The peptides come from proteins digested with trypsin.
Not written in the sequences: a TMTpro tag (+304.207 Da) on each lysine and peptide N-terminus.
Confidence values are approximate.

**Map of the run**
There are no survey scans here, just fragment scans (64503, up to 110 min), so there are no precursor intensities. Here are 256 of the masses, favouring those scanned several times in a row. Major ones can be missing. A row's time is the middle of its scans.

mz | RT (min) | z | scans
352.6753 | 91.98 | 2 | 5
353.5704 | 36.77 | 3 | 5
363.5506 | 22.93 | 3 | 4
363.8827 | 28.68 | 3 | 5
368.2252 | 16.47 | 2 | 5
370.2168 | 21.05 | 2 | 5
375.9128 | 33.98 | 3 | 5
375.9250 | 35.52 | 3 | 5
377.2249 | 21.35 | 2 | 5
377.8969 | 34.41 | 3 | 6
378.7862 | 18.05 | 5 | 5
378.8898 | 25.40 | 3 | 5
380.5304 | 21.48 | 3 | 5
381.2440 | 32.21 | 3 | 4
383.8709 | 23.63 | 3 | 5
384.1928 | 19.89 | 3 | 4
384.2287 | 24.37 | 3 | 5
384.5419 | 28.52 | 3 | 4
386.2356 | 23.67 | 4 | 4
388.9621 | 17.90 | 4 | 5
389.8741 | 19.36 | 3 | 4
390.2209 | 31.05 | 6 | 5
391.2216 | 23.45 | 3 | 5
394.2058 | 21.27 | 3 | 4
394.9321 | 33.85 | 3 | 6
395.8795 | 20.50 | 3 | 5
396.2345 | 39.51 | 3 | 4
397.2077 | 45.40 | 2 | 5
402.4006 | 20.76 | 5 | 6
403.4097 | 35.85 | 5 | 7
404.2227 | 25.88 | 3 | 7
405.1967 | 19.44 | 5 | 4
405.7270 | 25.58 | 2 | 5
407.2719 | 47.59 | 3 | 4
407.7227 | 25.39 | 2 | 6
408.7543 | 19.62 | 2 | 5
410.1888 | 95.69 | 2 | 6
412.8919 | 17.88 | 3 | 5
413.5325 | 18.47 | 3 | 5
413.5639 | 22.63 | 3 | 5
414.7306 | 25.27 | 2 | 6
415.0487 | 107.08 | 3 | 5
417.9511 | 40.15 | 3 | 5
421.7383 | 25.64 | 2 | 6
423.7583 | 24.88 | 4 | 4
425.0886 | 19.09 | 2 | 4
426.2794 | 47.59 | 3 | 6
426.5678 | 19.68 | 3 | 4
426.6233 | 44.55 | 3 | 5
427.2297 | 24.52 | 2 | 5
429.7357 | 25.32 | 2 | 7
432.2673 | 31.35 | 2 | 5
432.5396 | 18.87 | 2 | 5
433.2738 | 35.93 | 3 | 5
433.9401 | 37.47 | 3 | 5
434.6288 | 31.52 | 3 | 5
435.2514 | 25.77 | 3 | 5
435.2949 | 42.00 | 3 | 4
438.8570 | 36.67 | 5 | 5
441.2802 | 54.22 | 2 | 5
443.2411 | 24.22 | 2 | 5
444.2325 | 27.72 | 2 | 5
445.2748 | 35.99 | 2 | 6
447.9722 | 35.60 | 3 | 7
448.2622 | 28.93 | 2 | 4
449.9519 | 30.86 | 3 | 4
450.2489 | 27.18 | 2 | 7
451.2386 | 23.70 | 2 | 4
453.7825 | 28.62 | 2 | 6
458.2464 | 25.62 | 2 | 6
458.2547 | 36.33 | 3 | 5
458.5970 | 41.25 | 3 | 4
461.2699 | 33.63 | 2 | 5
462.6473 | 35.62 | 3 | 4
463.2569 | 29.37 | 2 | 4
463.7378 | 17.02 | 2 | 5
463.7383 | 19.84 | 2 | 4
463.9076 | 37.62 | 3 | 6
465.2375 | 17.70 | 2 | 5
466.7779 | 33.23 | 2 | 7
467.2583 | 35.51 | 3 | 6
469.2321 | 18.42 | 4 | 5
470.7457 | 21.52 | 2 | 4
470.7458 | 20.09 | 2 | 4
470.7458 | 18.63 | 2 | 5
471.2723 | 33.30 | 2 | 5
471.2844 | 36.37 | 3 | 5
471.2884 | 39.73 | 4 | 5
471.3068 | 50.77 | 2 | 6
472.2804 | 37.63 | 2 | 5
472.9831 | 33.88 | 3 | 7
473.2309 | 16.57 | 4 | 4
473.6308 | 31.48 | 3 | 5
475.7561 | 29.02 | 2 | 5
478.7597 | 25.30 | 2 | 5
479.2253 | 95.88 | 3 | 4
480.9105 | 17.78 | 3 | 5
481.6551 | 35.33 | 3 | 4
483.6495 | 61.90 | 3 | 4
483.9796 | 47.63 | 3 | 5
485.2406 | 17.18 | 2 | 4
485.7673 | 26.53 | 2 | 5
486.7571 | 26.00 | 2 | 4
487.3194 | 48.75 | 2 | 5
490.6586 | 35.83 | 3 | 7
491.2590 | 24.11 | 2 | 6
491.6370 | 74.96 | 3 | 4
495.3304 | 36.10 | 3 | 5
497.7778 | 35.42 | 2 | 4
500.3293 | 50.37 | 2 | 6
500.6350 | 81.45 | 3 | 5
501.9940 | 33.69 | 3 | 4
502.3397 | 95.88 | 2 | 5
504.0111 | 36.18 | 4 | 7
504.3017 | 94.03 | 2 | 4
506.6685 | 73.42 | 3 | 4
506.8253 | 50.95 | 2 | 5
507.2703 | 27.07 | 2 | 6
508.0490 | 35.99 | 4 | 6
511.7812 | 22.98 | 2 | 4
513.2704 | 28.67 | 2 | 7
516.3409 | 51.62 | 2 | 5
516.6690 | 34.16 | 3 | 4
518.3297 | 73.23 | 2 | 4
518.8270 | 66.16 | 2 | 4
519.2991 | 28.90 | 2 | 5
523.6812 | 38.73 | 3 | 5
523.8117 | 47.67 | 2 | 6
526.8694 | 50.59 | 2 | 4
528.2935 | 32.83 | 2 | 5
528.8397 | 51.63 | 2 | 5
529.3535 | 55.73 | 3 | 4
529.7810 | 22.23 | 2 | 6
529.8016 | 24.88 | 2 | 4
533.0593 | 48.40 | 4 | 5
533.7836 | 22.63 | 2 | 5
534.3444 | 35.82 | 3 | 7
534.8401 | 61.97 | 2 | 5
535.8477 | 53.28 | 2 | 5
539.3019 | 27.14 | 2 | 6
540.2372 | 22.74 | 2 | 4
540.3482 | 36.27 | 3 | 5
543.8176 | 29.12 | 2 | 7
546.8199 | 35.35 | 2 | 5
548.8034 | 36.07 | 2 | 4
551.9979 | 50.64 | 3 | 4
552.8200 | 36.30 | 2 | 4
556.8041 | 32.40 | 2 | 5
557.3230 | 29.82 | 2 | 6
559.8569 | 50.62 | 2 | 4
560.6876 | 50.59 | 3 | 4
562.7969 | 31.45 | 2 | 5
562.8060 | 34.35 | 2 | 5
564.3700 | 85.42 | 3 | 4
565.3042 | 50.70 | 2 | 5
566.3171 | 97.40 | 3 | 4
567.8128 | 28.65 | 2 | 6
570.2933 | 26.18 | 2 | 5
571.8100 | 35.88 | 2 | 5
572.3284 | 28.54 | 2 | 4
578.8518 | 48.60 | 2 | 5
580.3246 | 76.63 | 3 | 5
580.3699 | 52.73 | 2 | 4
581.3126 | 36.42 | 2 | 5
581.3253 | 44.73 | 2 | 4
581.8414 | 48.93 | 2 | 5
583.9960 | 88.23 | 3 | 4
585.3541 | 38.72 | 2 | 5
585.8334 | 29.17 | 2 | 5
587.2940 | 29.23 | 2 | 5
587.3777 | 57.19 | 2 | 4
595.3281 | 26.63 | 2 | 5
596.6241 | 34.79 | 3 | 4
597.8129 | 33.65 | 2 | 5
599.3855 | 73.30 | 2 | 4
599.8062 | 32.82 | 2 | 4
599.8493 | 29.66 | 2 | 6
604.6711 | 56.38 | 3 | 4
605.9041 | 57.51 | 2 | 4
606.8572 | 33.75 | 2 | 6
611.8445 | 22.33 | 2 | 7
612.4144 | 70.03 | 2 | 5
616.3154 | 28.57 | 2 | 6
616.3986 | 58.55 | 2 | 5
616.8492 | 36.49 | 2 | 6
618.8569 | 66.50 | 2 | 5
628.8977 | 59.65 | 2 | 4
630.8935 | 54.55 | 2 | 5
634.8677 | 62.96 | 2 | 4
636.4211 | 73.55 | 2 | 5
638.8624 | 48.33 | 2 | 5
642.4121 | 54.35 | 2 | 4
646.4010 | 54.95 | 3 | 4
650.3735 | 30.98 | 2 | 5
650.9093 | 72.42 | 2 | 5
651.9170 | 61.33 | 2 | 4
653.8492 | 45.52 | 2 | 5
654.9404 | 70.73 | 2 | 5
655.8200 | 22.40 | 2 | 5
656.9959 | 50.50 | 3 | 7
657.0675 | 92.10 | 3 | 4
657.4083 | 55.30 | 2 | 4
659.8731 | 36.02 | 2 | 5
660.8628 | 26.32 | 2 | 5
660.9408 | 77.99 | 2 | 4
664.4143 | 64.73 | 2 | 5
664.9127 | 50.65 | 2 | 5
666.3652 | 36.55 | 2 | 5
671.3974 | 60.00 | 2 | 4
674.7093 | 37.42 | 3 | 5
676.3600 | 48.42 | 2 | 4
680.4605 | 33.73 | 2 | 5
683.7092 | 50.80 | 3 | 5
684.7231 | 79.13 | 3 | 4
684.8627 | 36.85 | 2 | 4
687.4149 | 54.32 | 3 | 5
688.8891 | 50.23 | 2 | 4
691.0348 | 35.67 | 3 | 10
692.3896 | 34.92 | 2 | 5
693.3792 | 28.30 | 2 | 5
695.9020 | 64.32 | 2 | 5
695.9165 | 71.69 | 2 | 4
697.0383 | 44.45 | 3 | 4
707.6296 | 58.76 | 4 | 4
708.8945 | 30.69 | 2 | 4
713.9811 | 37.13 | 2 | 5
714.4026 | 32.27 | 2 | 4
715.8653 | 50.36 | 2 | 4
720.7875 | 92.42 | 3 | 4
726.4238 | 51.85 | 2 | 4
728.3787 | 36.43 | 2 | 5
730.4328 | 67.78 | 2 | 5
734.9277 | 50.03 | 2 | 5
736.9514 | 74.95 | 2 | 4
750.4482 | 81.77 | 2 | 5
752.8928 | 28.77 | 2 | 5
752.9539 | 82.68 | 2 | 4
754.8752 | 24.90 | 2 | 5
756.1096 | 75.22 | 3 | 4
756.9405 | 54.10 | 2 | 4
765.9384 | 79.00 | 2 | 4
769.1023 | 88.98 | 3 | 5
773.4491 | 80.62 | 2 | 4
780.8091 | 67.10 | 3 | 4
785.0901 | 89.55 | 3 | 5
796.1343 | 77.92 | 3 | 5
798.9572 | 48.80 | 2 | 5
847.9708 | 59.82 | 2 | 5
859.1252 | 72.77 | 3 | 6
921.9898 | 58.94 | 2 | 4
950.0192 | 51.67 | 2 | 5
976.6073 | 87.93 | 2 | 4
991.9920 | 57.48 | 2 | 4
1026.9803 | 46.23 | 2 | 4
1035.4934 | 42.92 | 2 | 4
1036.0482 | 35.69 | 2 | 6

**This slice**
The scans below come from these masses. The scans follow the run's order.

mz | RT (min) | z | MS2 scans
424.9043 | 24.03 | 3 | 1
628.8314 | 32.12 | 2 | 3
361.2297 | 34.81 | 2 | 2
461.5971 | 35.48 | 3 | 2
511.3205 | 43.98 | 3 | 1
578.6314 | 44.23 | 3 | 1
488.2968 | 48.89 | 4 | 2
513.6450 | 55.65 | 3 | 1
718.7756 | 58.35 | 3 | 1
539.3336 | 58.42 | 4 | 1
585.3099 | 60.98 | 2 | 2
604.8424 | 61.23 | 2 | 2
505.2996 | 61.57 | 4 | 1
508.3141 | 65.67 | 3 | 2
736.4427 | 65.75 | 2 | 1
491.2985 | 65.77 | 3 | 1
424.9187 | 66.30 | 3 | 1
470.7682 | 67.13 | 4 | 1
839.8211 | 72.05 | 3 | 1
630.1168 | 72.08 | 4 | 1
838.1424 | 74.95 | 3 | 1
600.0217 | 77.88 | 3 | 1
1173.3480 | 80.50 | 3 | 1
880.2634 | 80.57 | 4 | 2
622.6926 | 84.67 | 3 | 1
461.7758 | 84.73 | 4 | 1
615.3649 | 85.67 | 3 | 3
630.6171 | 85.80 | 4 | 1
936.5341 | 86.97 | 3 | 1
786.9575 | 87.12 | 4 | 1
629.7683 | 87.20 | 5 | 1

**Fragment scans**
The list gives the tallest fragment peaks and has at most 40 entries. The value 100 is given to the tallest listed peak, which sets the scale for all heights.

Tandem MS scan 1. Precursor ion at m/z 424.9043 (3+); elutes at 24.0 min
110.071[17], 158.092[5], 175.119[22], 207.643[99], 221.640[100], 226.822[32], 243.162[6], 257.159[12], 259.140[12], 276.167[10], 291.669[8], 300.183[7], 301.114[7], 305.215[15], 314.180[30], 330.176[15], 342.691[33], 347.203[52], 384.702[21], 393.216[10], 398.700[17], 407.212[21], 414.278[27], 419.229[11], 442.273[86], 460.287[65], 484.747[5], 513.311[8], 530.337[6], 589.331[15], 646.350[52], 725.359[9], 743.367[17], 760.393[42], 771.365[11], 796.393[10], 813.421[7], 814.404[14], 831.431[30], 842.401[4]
Leading candidate: HANGEIATR [0.99]
Fragment assignments:
mz,ion
110.071,imm(H)
158.092,y1-NH3+
175.119,y1+
221.640,b1++
257.159,b2++
259.140,y2-NH3+
276.167,y2+
301.114,int(NGE)
305.215,whole tag
314.180,b3++
330.176,y3-NH3+
342.691,b4++
347.203,y3+
398.700,b5-NH3++
407.212,b5++
414.278,a1+
419.229,precursor-NH3+++
442.273,b1+
460.287,y4+
513.311,b2+
589.331,y5+
646.350,y6+
743.367,y7-NH3+
760.393,y7+
796.393,b5-NH3+
813.421,b5+
814.404,y8-NH3+
831.431,y8+

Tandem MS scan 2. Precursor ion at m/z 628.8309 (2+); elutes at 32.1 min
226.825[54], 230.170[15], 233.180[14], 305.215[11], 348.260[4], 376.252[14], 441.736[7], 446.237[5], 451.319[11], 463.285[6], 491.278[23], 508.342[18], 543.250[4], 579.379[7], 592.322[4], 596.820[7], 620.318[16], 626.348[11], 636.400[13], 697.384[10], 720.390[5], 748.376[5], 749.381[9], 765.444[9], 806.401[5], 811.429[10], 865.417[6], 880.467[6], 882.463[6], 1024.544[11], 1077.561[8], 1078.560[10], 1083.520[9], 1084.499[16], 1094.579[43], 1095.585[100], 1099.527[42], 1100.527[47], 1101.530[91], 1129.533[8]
Leading candidate: SAYANAAER [0.90]
Fragment assignments:
mz,ion
305.215,whole tag
446.237,y4+
463.285,b2+
543.250,y5-NH3+
620.318,precursor-NH3++
626.348,b3+
697.384,b4+
811.429,b5+
865.417,y8+
882.463,b6+
Probably co-isolated: ADEGAGK/2 at m/z 628.36, with y1+ 451.319, b2+ 491.278, y2+ 508.342, y3+ 579.379, y4+ 636.400, b5+ 748.376, y5+ 765.444, y6+ 880.467

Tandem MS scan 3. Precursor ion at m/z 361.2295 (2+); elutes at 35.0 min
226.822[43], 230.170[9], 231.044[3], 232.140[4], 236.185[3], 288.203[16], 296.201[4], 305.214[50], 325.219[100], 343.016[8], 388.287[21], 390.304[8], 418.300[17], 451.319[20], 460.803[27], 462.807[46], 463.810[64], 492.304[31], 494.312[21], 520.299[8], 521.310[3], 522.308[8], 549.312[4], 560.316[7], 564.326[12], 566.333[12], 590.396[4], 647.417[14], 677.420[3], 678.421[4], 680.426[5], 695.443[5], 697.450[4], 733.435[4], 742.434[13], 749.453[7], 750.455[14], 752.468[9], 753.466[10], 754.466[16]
Leading candidate: no reliable match

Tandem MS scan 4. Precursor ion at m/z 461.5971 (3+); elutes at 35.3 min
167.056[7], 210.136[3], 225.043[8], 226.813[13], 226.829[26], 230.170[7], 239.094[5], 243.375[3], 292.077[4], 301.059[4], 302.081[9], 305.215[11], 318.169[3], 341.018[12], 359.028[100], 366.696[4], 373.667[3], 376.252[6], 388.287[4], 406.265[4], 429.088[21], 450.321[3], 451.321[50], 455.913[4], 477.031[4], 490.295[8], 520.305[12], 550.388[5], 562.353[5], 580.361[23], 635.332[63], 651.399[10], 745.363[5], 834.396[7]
Leading candidate: TNDPAEK [0.99]
Fragment assignments:
mz,ion
305.215,whole tag
406.265,b1+
451.321,y1+
520.305,b2+
562.353,y2-H2O+
580.361,y2+
635.332,b3+
651.399,y3+

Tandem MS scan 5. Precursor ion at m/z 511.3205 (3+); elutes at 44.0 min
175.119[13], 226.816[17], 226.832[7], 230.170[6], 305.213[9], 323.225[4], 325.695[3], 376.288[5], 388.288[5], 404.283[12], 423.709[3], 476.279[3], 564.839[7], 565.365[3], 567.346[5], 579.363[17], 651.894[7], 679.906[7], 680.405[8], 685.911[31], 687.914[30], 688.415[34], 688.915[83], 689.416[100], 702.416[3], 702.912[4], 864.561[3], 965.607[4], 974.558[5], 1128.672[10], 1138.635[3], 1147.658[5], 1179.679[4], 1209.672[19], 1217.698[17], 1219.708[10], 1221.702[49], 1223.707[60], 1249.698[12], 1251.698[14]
Leading candidate: VYTGKVTR [0.90]
Fragment assignments:
mz,ion
175.119,y1+
305.213,whole tag
376.288,a1+
404.283,b1+
564.839,y7++
567.346,b2+
579.363,b5++
864.561,y5+
965.607,y6+
1128.672,y7+

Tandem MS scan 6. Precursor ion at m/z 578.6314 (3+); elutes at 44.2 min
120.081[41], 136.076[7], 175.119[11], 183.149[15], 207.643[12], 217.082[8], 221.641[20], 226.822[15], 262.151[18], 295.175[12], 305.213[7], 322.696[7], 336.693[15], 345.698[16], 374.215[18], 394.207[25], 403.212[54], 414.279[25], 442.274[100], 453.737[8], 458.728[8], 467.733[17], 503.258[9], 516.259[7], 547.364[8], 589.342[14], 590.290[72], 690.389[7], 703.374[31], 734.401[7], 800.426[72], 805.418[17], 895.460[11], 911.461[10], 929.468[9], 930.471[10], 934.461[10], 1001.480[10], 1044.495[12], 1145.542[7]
Leading candidate: HFTDEPISEAQR [0.99]
Fragment assignments:
mz,ion
120.081,imm(F)
175.119,y1+
217.082,int(TD)
221.641,b1++
295.175,b2++
305.213,whole tag
336.693,b3-H2O++
345.698,b3++
374.215,y3+
394.207,b4-H2O++
403.212,b4++
414.279,a1+
442.274,b1+
458.728,b5-H2O++
467.733,b5++
503.258,y4+
516.259,b6++
589.342,b2+
590.290,y5+
690.389,b3+
703.374,y6+
800.426,y7+
805.418,b4+
911.461,y8-H2O+
929.468,y8+
930.471,y8+ isotope
934.461,b5+
1044.495,y9+
1145.542,y10+

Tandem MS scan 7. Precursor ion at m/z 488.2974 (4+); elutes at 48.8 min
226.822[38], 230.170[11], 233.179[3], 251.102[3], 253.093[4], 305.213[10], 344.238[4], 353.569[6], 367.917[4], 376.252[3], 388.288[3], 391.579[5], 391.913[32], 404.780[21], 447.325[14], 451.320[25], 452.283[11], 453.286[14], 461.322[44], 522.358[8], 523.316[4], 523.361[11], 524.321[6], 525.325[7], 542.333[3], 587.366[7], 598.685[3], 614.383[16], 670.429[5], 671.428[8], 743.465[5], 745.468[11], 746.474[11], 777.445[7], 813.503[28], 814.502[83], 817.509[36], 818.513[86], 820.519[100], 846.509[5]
Leading candidate: AKLHDYYK [0.99]
Fragment assignments:
mz,ion
305.213,whole tag
353.569,b4+++
376.252,b1+
391.913,b5+++
404.780,b2++
451.320,y1+
461.322,b3++
587.366,b5++
614.383,y2+
777.445,y3+

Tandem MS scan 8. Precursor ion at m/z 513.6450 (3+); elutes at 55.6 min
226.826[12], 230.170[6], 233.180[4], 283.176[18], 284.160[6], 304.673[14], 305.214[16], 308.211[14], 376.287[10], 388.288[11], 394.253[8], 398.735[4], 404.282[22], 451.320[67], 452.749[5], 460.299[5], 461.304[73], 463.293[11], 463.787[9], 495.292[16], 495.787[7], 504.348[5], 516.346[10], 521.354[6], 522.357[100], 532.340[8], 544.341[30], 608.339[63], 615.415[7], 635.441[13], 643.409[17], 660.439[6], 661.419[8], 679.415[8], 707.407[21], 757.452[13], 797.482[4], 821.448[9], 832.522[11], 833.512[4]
Leading candidate: VVM[+15.9949]GNGPLK [0.95]
Fragment assignments:
mz,ion
305.214,whole tag
376.287,a1+
404.282,b1+
451.320,y1+
643.409,b4-CH4SO+
679.415,a4+
707.407,b4+
757.452,b5-CH4SO+
821.448,b5+
832.522,y5+

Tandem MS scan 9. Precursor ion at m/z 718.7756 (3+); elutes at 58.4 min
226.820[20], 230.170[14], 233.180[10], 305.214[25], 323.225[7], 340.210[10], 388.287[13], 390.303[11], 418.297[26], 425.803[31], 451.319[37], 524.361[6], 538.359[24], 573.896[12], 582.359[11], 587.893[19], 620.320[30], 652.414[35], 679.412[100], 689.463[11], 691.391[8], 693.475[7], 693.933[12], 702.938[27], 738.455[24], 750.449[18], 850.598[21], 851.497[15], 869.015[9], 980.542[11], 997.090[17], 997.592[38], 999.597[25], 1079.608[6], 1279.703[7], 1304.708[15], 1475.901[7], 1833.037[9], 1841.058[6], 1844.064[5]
Leading candidate: IKPQVETAPMK [0.99]
Fragment assignments:
mz,ion
305.214,whole tag
340.210,y3++
390.303,a1+
418.297,b1+
425.803,b2++
451.319,y1+
538.359,b4++
582.359,y2+
587.893,b5++
652.414,b6++
679.412,y3+
693.933,b7-H2O++
702.938,b7++
738.455,b8++
750.449,y4+
850.598,b2+
851.497,y5+
869.015,y10++
980.542,y6+
1079.608,y7+
1304.708,y9+
1475.901,b8+

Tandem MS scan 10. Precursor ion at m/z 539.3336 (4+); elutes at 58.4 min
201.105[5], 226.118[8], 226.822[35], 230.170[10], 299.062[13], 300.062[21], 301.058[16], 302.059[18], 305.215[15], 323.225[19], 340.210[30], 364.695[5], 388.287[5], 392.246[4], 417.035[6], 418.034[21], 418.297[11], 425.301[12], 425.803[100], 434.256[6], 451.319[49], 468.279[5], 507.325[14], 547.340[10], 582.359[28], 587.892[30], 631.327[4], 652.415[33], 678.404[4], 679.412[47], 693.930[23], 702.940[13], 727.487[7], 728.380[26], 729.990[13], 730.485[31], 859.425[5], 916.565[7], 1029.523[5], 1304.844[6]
Same neutral mass as scan 9, at another charge and at about the same time. Recurring here: scan 9's b2++, b5++, b6++, b7++, y1+, y2+, y3+ and y3++.
Leading candidate: IKPQVETAPMK [0.99]
Fragment assignments:
mz,ion
226.118,int(PQ)
305.215,whole tag
340.210,y3++
418.297,b1+
425.803,b2++
451.319,y1+
582.359,y2+
587.892,b5++
652.415,b6++
679.412,y3+
693.930,b7-H2O++
702.940,b7++

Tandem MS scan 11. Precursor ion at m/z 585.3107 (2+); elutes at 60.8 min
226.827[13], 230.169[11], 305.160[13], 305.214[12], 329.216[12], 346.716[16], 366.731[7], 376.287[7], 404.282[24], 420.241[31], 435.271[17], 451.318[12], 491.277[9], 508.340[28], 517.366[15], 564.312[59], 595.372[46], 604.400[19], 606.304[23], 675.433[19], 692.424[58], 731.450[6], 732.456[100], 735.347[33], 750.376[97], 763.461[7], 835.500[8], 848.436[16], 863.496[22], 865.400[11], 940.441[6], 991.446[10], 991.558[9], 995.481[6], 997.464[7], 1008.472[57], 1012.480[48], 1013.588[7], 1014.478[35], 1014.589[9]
Leading candidate: N[+0.9840]ADELFR [0.99]
Fragment assignments:
mz,ion
305.160,y2-NH3+
305.214,whole tag
420.241,b1+
435.271,y3+
491.277,b2+
564.312,y4+
606.304,b3+
735.347,b4+
750.376,y6+
848.436,b5+

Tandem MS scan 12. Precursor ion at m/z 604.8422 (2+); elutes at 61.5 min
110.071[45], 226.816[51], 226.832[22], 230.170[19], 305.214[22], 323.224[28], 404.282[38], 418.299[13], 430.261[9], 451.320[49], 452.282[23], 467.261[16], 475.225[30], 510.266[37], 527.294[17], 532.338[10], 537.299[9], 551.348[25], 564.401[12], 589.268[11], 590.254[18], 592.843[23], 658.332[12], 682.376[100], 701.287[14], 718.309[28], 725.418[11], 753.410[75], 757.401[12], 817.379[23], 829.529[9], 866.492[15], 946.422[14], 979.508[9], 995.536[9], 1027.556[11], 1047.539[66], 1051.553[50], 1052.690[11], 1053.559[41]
Leading candidate: FVMPPGTR [0.60]
Fragment assignments:
mz,ion
305.214,whole tag
452.282,b1+
510.266,y5-NH3+
527.294,y5+
551.348,b2+
658.332,y6+
757.401,y7+

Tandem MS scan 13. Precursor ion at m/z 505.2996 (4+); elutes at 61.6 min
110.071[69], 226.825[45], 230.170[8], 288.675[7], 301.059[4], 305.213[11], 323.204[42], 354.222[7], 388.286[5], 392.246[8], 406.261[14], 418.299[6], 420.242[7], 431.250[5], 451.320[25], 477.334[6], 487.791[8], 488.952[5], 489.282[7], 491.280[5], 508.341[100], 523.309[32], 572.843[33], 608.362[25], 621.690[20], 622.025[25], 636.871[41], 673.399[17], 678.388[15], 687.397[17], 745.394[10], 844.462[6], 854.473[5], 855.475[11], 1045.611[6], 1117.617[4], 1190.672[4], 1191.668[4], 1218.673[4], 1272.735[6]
Leading candidate: DRWVLAVAGTHGK [0.99]
Fragment assignments:
mz,ion
110.071,imm(H)
288.675,b2++
305.213,whole tag
323.204,y3++
392.246,a1+
420.242,b1+
431.250,b4++
451.320,y1+
487.791,b5++
508.341,y2+
523.309,b6++
572.843,b7++
608.362,b8++
636.871,b9++
673.399,precursor+++
678.388,b10-H2O++
687.397,b10++
745.394,b3-NH3+
844.462,b4-NH3+
1045.611,b6+
1272.735,b9+

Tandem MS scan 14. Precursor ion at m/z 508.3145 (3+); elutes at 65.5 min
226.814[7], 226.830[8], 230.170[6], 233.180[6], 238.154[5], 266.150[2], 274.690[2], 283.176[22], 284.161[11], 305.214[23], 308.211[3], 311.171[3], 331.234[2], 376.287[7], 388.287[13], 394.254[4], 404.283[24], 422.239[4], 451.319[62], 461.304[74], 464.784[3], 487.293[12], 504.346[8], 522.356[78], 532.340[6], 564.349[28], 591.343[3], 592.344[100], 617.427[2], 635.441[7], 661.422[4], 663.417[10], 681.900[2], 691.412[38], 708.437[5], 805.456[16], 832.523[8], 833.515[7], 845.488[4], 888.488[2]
Against scan 8, this peptide measures about 15.99 Da lighter. The peaks in common include that scan's b1+, y1+ and y5+. Shifted by that mass: scan 8's b4+ to 691.412, b5+ to 805.456.
Leading candidate: VVMGNGPLK [0.95]
Fragment assignments:
mz,ion
305.214,whole tag
331.234,y3++
376.287,a1+
404.283,b1+
451.319,y1+
663.417,a4+
691.412,b4+
805.456,b5+
832.523,y5+

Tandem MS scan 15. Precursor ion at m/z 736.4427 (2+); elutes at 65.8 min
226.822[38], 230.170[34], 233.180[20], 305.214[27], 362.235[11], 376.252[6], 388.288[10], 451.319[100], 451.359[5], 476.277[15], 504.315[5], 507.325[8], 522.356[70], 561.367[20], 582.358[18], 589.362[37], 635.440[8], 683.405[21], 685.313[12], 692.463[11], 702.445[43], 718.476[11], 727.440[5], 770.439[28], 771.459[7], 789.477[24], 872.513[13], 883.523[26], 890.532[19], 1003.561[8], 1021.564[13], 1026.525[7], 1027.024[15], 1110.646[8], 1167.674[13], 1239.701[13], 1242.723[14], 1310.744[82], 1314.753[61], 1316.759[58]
Leading candidate: GGGILSTMK [0.99]
Fragment assignments:
mz,ion
305.214,whole tag
362.235,b1+
451.319,y1+
476.277,b3+
561.367,a4+
582.358,y2+
589.362,b4+
683.405,y3+
702.445,b5+
727.440,precursor-H2O++
770.439,y4+
771.459,b6-H2O+
789.477,b6+
872.513,b7-H2O+
883.523,y5+
890.532,b7+
1003.561,b8-H2O+
1021.564,b8+
1110.646,y8+

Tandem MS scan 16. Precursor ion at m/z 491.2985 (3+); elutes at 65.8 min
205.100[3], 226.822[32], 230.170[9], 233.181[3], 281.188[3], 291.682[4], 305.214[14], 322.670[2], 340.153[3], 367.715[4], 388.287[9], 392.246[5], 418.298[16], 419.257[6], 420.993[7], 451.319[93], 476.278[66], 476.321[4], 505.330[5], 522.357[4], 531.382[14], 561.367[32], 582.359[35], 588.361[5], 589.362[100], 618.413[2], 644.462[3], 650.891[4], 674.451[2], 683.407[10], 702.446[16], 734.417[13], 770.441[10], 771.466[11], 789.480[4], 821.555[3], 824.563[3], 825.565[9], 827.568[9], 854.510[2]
The same neutral mass as scan 15, in a different charge state and at about the same time. Recurring here: scan 15's b3+, b4+, b5+, b6+, y1+, y2+, y3+ and y4+.
Leading candidate: GGGILSTMK [0.99]
Fragment assignments:
mz,ion
291.682,y2++
305.214,whole tag
419.257,b2+
451.319,y1+
476.278,b3+
561.367,a4+
582.359,y2+
589.362,b4+
674.451,a5+
683.407,y3+
702.446,b5+
770.441,y4+
771.466,b6-H2O+
789.480,b6+

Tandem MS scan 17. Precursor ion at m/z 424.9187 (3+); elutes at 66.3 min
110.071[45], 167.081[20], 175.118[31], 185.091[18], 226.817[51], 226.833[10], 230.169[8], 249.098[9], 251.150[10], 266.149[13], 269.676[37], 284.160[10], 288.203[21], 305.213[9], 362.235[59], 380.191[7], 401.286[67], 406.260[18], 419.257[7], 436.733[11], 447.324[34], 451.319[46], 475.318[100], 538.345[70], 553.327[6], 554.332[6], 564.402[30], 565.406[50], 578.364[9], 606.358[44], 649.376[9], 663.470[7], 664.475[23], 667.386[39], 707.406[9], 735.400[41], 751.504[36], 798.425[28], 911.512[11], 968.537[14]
Leading candidate: GLMEHLLR [0.99]
Fragment assignments:
mz,ion
110.071,imm(H)
175.118,y1+
251.150,int(HL)
269.676,y4++
288.203,y2+
305.213,whole tag
362.235,b1+
380.191,int(EHL)
401.286,y3+
436.733,b5++
447.324,a2+
475.318,b2+
538.345,y4+
578.364,a3+
606.358,b3+
649.376,y5-H2O+
667.386,y5+
707.406,a4+
735.400,b4+
798.425,y6+
911.512,y7+

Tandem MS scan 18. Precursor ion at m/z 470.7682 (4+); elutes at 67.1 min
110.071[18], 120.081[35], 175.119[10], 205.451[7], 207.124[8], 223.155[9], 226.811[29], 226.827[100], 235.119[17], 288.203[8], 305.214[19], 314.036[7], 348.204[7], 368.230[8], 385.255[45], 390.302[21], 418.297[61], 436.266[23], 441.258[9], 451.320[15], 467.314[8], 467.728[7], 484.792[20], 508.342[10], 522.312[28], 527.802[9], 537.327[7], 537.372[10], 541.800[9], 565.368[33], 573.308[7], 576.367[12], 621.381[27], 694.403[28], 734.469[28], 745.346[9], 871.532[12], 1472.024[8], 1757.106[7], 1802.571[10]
Leading candidate: LFEM[+15.9949]APHLVHPLR [0.99]
Fragment assignments:
mz,ion
110.071,imm(H)
120.081,imm(F)
175.119,y1+
207.124,int(PH-CO)
235.119,int(PH)
288.203,y2+
305.214,whole tag
348.204,int(PHL)
368.230,y3-NH3+
385.255,y3+
390.302,a1+
418.297,b1+
436.266,y7++
484.792,y8++
522.312,y4+
537.372,a2+
565.368,b2+
621.381,y5+
694.403,b3+
734.469,y6+
871.532,y7+

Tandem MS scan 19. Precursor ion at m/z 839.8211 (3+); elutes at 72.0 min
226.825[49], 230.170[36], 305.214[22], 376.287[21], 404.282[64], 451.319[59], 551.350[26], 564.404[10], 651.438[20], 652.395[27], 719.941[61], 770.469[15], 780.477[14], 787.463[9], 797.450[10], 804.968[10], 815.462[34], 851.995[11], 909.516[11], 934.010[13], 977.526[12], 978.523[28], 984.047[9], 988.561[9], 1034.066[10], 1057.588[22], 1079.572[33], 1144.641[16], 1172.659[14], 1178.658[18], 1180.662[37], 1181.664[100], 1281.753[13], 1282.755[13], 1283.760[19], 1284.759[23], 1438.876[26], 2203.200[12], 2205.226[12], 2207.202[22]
Leading candidate: VFTYYTPKEESIK [0.99]
Fragment assignments:
mz,ion
305.214,whole tag
376.287,a1+
404.282,b1+
451.319,y1+
551.350,b2+
564.404,y2+
651.438,y3+
652.395,b3+
719.941,y7++
770.469,y8++
780.477,y4+
787.463,a4+
797.450,b4-H2O+
804.968,b8++
815.462,b4+
851.995,y9++
909.516,y5+
934.010,b10++
977.526,b11++
978.523,b5+
984.047,y11++
988.561,int(PKEESI)
1034.066,b12++
1057.588,y12++
1079.572,b6+
1438.876,y7+

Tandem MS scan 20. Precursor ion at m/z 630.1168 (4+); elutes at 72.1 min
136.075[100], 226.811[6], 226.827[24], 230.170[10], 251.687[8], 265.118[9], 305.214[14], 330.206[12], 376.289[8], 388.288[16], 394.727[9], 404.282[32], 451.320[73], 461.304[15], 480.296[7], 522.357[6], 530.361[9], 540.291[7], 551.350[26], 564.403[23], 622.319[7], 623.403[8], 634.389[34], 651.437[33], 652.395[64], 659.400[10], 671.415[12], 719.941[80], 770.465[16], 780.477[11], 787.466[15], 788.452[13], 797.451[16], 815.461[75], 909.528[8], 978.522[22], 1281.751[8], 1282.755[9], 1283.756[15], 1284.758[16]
The same neutral mass as scan 19, in a different charge state and at about the same time. The peaks in common include that scan's b5+, y1+, y2+, y3+, y4+, y5+, y7++ and y8++.
Leading candidate: VFTYYTPKEESIK [0.99]
Fragment assignments:
mz,ion
136.075,imm(Y)
265.118,int(TY)
305.214,whole tag
376.289,a1+
404.282,b1+
451.320,y1+
480.296,y7+++
530.361,int(PK)
551.350,b2+
564.403,y2+
634.389,b3-H2O+
651.437,y3+
652.395,b3+
659.400,int(PKE)
671.415,y6++
719.941,y7++
770.465,y8++
780.477,y4+
787.466,a4+
797.451,b4-H2O+
815.461,b4+
909.528,y5+
978.522,b5+

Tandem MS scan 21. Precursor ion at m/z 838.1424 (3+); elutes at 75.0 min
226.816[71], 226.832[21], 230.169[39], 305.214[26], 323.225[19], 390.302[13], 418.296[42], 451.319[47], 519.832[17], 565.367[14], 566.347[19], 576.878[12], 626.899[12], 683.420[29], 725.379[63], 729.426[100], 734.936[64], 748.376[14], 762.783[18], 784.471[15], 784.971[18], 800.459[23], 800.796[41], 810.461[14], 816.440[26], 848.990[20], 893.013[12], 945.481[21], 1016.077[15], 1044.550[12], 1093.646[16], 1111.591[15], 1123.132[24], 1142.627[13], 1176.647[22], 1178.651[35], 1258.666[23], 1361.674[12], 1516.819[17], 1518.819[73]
Leading candidate: LKGMLTTDVESYDK [0.99]
Fragment assignments:
mz,ion
305.214,whole tag
390.302,a1+
418.296,b1+
451.319,y1+
519.832,b4++
566.347,y2+
626.899,b6++
734.936,b8++
784.471,b9++
784.971,b9++ isotope
816.440,y4+
848.990,b10++
945.481,y5+
1044.550,y6+
1361.674,y9+

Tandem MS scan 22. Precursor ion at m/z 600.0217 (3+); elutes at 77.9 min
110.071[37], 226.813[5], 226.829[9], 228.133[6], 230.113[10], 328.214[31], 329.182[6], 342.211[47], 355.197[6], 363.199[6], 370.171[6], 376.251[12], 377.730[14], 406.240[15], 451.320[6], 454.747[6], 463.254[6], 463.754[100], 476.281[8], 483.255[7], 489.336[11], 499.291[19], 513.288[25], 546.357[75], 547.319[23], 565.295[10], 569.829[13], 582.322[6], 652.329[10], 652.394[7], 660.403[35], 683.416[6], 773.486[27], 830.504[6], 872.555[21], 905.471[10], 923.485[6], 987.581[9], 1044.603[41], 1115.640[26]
Leading candidate: ALGHAGDVLLAISTR [0.99]
Fragment assignments:
mz,ion
110.071,imm(H)
342.211,b4++
363.199,y3+
376.251,b1+
377.730,b5++
406.240,b6++
454.747,b7-H2O++
463.754,b7++
476.281,y4+
489.336,b2+
513.288,b8++
546.357,b3+
547.319,y5+
569.829,b9++
660.403,y6+
683.416,b4+
773.486,y7+
872.555,y8+
987.581,y9+
1044.603,y10+
1115.640,y11+

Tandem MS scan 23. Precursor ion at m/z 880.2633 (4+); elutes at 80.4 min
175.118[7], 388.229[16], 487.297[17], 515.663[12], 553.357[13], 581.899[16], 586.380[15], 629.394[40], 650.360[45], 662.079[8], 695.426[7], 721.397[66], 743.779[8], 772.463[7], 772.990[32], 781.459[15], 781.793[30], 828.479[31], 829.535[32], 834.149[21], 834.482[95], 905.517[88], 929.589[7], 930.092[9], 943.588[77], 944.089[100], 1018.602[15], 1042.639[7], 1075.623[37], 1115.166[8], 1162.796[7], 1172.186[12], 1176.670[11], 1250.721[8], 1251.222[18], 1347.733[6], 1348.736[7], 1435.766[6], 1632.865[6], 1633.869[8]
Leading candidate: RGVLKPGVELVEPTSGNTGIALAYVAAAR [0.99]
Fragment assignments:
mz,ion
175.118,y1+
388.229,y4+
487.297,y5+
515.663,b9+++
553.357,b10+++
581.899,b5++
586.380,b11+++
629.394,b12+++
650.360,y6+
695.426,b14+++
721.397,y7+
772.990,b9++
781.459,b17+++
781.793,b17+++ isotope
829.535,b10++
834.149,b19+++
834.482,y8+
905.517,y9+
943.588,b12++
944.089,b12++ isotope
1018.602,y10+
1042.639,b14++
1075.623,y11+
1162.796,b5+
1176.670,y12+
1250.721,b19++
1251.222,b19++ isotope
1347.733,y14+
1348.736,y14+ isotope
1632.865,y17+
1633.869,y17+ isotope

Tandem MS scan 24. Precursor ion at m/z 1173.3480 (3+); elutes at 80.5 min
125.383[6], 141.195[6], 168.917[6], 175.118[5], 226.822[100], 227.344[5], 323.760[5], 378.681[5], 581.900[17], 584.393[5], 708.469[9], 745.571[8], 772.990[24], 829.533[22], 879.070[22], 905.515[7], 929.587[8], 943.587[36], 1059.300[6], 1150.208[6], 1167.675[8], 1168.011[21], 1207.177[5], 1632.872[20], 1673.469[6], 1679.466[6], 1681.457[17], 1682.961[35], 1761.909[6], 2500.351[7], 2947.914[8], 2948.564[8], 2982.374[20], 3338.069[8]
Same neutral mass as scan 23, at another charge and at about the same time. Shared peaks include scan 23's b5++, b9++, b10++, b12++, y1+, y9+ and y17+.
Leading candidate: RGVLKPGVELVEPTSGNTGIALAYVAAAR [0.90]
Fragment assignments:
mz,ion
175.118,y1+
581.900,b5++
708.469,b8++
772.990,b9++
829.533,b10++
879.070,b11++
905.515,y9+
943.587,b12++
1167.675,precursor-NH3+++
1168.011,precursor-NH3+++ isotope
1632.872,y17+
1761.909,y18+

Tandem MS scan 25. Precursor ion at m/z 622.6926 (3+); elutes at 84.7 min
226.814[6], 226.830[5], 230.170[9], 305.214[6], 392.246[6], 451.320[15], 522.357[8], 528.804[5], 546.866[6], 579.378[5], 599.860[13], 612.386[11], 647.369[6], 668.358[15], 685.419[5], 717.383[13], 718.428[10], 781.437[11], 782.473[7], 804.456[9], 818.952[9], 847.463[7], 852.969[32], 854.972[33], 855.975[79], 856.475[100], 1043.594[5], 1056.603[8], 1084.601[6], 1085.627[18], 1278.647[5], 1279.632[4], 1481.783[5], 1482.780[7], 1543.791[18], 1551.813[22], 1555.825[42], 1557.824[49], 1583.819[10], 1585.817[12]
Leading candidate: no peptide assigned

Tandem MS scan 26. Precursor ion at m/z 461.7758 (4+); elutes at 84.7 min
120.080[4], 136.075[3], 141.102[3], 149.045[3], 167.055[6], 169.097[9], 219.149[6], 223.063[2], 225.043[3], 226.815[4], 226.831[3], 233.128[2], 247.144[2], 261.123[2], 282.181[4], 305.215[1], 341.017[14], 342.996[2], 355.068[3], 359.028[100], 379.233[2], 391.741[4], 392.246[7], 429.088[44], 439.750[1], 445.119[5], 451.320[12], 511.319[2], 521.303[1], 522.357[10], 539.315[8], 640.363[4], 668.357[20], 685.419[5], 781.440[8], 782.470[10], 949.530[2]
Leading candidate: SFELPALPYAK [0.99]
Fragment assignments:
mz,ion
120.080,imm(F)
136.075,imm(Y)
282.181,int(LPA)
305.215,whole tag
379.233,int(PALP)
391.741,y4++
392.246,b1+
451.320,y1+
511.319,a2+
521.303,b2-H2O+
522.357,y2+
539.315,b2+
640.363,a3+
668.357,b3+
685.419,y3+
781.440,b4+
782.470,y4+
949.530,b6+

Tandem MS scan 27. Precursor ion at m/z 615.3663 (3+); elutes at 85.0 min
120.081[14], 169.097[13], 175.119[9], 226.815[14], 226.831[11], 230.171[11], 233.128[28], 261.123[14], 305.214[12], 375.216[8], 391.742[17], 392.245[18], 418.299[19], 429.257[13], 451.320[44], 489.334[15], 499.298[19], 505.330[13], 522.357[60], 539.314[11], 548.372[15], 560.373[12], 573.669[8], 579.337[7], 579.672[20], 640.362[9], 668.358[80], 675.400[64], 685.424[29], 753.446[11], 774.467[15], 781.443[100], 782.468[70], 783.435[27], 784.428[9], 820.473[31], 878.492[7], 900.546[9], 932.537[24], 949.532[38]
Same neutral mass as scan 26, in a different charge state and at about the same time. The peaks in common include scan 26's b3+, b4+, b6+, y1+, y2+, y3+, y4+ and y4++.
Leading candidate: SFELPALPYAK [0.99]
Fragment assignments:
mz,ion
120.081,imm(F)
169.097,int(PA)
233.128,int(PY-CO)
261.123,int(PY)
305.214,whole tag
391.742,y4++
392.245,b1+
451.320,y1+
505.330,y2-NH3+
522.357,y2+
539.314,b2+
640.362,a3+
668.358,b3+
685.424,y3+
753.446,a4+
781.443,b4+
782.468,y4+
878.492,b5+
949.532,b6+

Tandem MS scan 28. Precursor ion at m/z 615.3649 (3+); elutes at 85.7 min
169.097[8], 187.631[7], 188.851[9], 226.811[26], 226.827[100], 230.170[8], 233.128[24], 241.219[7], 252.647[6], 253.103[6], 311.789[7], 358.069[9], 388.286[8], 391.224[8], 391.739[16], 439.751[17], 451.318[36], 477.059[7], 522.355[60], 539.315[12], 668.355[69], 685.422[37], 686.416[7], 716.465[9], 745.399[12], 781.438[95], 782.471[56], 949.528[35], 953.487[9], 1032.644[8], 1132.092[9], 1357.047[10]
The same neutral mass as scan 26, at another charge. Recurring here: that scan's b3+, b4+, b6+, y1+, y2+, y3+, y4+ and y4++.
Leading candidate: SFELPALPYAK [0.99]
Fragment assignments:
mz,ion
169.097,int(PA)
391.739,y4++
451.318,y1+
522.355,y2+
539.315,b2+
668.355,b3+
685.422,y3+
781.438,b4+
782.471,y4+
949.528,b6+

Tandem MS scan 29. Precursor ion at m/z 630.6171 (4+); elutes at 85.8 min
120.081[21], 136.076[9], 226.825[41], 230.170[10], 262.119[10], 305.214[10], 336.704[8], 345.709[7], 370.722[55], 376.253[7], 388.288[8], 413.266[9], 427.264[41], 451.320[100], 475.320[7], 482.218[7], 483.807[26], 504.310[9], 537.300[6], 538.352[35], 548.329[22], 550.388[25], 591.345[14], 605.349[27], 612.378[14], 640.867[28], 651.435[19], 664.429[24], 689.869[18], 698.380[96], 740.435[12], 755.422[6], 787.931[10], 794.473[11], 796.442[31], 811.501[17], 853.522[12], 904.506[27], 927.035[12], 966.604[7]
Leading candidate: GLHQIIENADLTVFNVK [0.99]
Fragment assignments:
mz,ion
120.081,imm(F)
262.119,int(FN)
305.214,whole tag
370.722,b4++
427.264,b5++
451.320,y1+
475.320,b2+
483.807,b6++
548.329,b7++
550.388,y2+
605.349,b8++
612.378,b3+
640.867,b9++
664.429,y3+
689.869,b10-NH3++
698.380,b10++
740.435,b4+
794.473,y4-NH3+
796.442,b12-H2O++
811.501,y4+
853.522,b5+
966.604,b6+

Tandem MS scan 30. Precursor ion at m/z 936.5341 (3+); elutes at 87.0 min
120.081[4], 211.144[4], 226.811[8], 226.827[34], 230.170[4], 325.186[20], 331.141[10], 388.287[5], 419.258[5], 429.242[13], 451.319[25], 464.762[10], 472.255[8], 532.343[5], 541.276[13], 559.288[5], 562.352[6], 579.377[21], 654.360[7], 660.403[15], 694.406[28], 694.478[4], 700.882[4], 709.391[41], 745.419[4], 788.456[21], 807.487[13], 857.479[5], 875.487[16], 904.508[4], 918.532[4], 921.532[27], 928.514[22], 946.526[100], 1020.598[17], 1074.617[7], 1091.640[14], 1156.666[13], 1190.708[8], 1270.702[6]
Leading candidate: NLQQSAPINFSLVAVNLDQK [0.99]
Fragment assignments:
mz,ion
120.081,imm(F)
211.144,int(PI)
325.186,int(PIN)
419.258,b1+
451.319,y1+
472.255,int(PINF)
532.343,b2+
559.288,int(PINFS)
562.352,y2-NH3+
579.377,y2+
660.403,b3+
694.406,y3+
788.456,b4+
807.487,y4+
857.479,b5-H2O+
875.487,b5+
904.508,y5-NH3+
918.532,a6+
921.532,y5+
928.514,b6-H2O+
946.526,b6+
1020.598,y6+
1074.617,y17++
1091.640,y7+
1156.666,b8+
1190.708,y8+
1270.702,b9+

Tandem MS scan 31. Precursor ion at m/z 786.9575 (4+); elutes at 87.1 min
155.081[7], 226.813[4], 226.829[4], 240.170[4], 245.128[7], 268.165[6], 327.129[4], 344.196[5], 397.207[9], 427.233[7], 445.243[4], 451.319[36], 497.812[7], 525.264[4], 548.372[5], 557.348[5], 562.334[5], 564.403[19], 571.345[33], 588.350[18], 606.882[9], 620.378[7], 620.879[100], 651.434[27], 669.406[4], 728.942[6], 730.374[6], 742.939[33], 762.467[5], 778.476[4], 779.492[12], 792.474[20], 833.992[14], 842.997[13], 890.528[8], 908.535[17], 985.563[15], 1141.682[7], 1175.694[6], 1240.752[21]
Leading candidate: KEGAFVPFVTLGDPGIEQSLK [0.99]
Fragment assignments:
mz,ion
155.081,int(PG)
245.128,int(PF)
268.165,int(PGI)
327.129,int(GDPG)
344.196,int(FVP)
397.207,int(PGIE)
445.243,int(PFVT)
451.319,y1+
497.812,b4++
525.264,int(PGIEQ)
562.334,b5-H2O++
564.403,y2+
571.345,b5++
588.350,y8++
620.879,b6++
651.434,y3+
669.406,b7++
742.939,b8++
762.467,y4-NH3+
779.492,y4+
792.474,b9++
833.992,b10-H2O++
842.997,b10++
890.528,y5-H2O+
908.535,y5+
985.563,b13++
1141.682,b5+
1175.694,y8+
1240.752,b6+

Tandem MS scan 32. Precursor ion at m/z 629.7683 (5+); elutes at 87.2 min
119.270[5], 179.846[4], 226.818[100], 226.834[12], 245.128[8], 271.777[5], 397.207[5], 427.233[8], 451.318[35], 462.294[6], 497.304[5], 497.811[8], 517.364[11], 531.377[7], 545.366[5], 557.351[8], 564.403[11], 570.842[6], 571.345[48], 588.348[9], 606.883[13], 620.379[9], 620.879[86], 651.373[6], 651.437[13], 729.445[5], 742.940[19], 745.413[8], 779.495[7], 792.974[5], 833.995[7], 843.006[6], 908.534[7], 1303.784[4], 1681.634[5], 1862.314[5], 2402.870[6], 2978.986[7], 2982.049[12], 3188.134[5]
The same neutral mass as scan 31, at another charge and at about the same time. Shared peaks include scan 31's b8++, b10++, y1+, y2+, y3+, y4+, y5+ and y8++.
Leading candidate: KEGAFVPFVTLGDPGIEQSLK [0.99]
Fragment assignments:
mz,ion
245.128,int(PF)
397.207,int(PGIE)
451.318,y1+
462.294,b3++
497.811,b4++
564.403,y2+
571.345,b5++
588.348,y8++
620.879,b6++
651.437,y3+
742.940,b8++
779.495,y4+
833.995,b10-H2O++
843.006,b10++
908.534,y5+

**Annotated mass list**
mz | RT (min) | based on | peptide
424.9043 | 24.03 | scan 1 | HANGEIATR
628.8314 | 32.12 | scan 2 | SAYANAAER
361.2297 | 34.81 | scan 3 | no label
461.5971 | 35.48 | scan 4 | TNDPAEK
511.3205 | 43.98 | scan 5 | VYTGKVTR
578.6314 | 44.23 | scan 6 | HFTDEPISEAQR
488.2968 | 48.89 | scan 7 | AKLHDYYK
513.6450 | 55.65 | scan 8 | VVM[+15.9949]GNGPLK
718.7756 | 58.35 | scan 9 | IKPQVETAPMK
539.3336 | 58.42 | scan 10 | IKPQVETAPMK
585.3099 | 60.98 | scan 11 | N[+0.9840]ADELFR
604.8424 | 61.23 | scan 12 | FVMPPGTR (uncertain)
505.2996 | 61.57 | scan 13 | DRWVLAVAGTHGK
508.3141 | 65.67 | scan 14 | VVMGNGPLK
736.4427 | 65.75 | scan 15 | GGGILSTMK
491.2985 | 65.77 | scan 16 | GGGILSTMK
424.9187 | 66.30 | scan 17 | GLMEHLLR
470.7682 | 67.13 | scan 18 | LFEM[+15.9949]APHLVHPLR
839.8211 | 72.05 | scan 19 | VFTYYTPKEESIK
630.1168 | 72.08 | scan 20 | VFTYYTPKEESIK
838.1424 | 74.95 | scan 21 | LKGMLTTDVESYDK
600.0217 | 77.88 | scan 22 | ALGHAGDVLLAISTR
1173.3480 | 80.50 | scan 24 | RGVLKPGVELVEPTSGNTGIALAYVAAAR
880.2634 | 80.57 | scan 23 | RGVLKPGVELVEPTSGNTGIALAYVAAAR
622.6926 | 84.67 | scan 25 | no label
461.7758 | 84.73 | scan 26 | SFELPALPYAK
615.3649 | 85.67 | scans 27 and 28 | SFELPALPYAK
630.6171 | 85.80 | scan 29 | GLHQIIENADLTVFNVK
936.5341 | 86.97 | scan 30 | NLQQSAPINFSLVAVNLDQK
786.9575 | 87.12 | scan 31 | KEGAFVPFVTLGDPGIEQSLK
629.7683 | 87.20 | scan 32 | KEGAFVPFVTLGDPGIEQSLK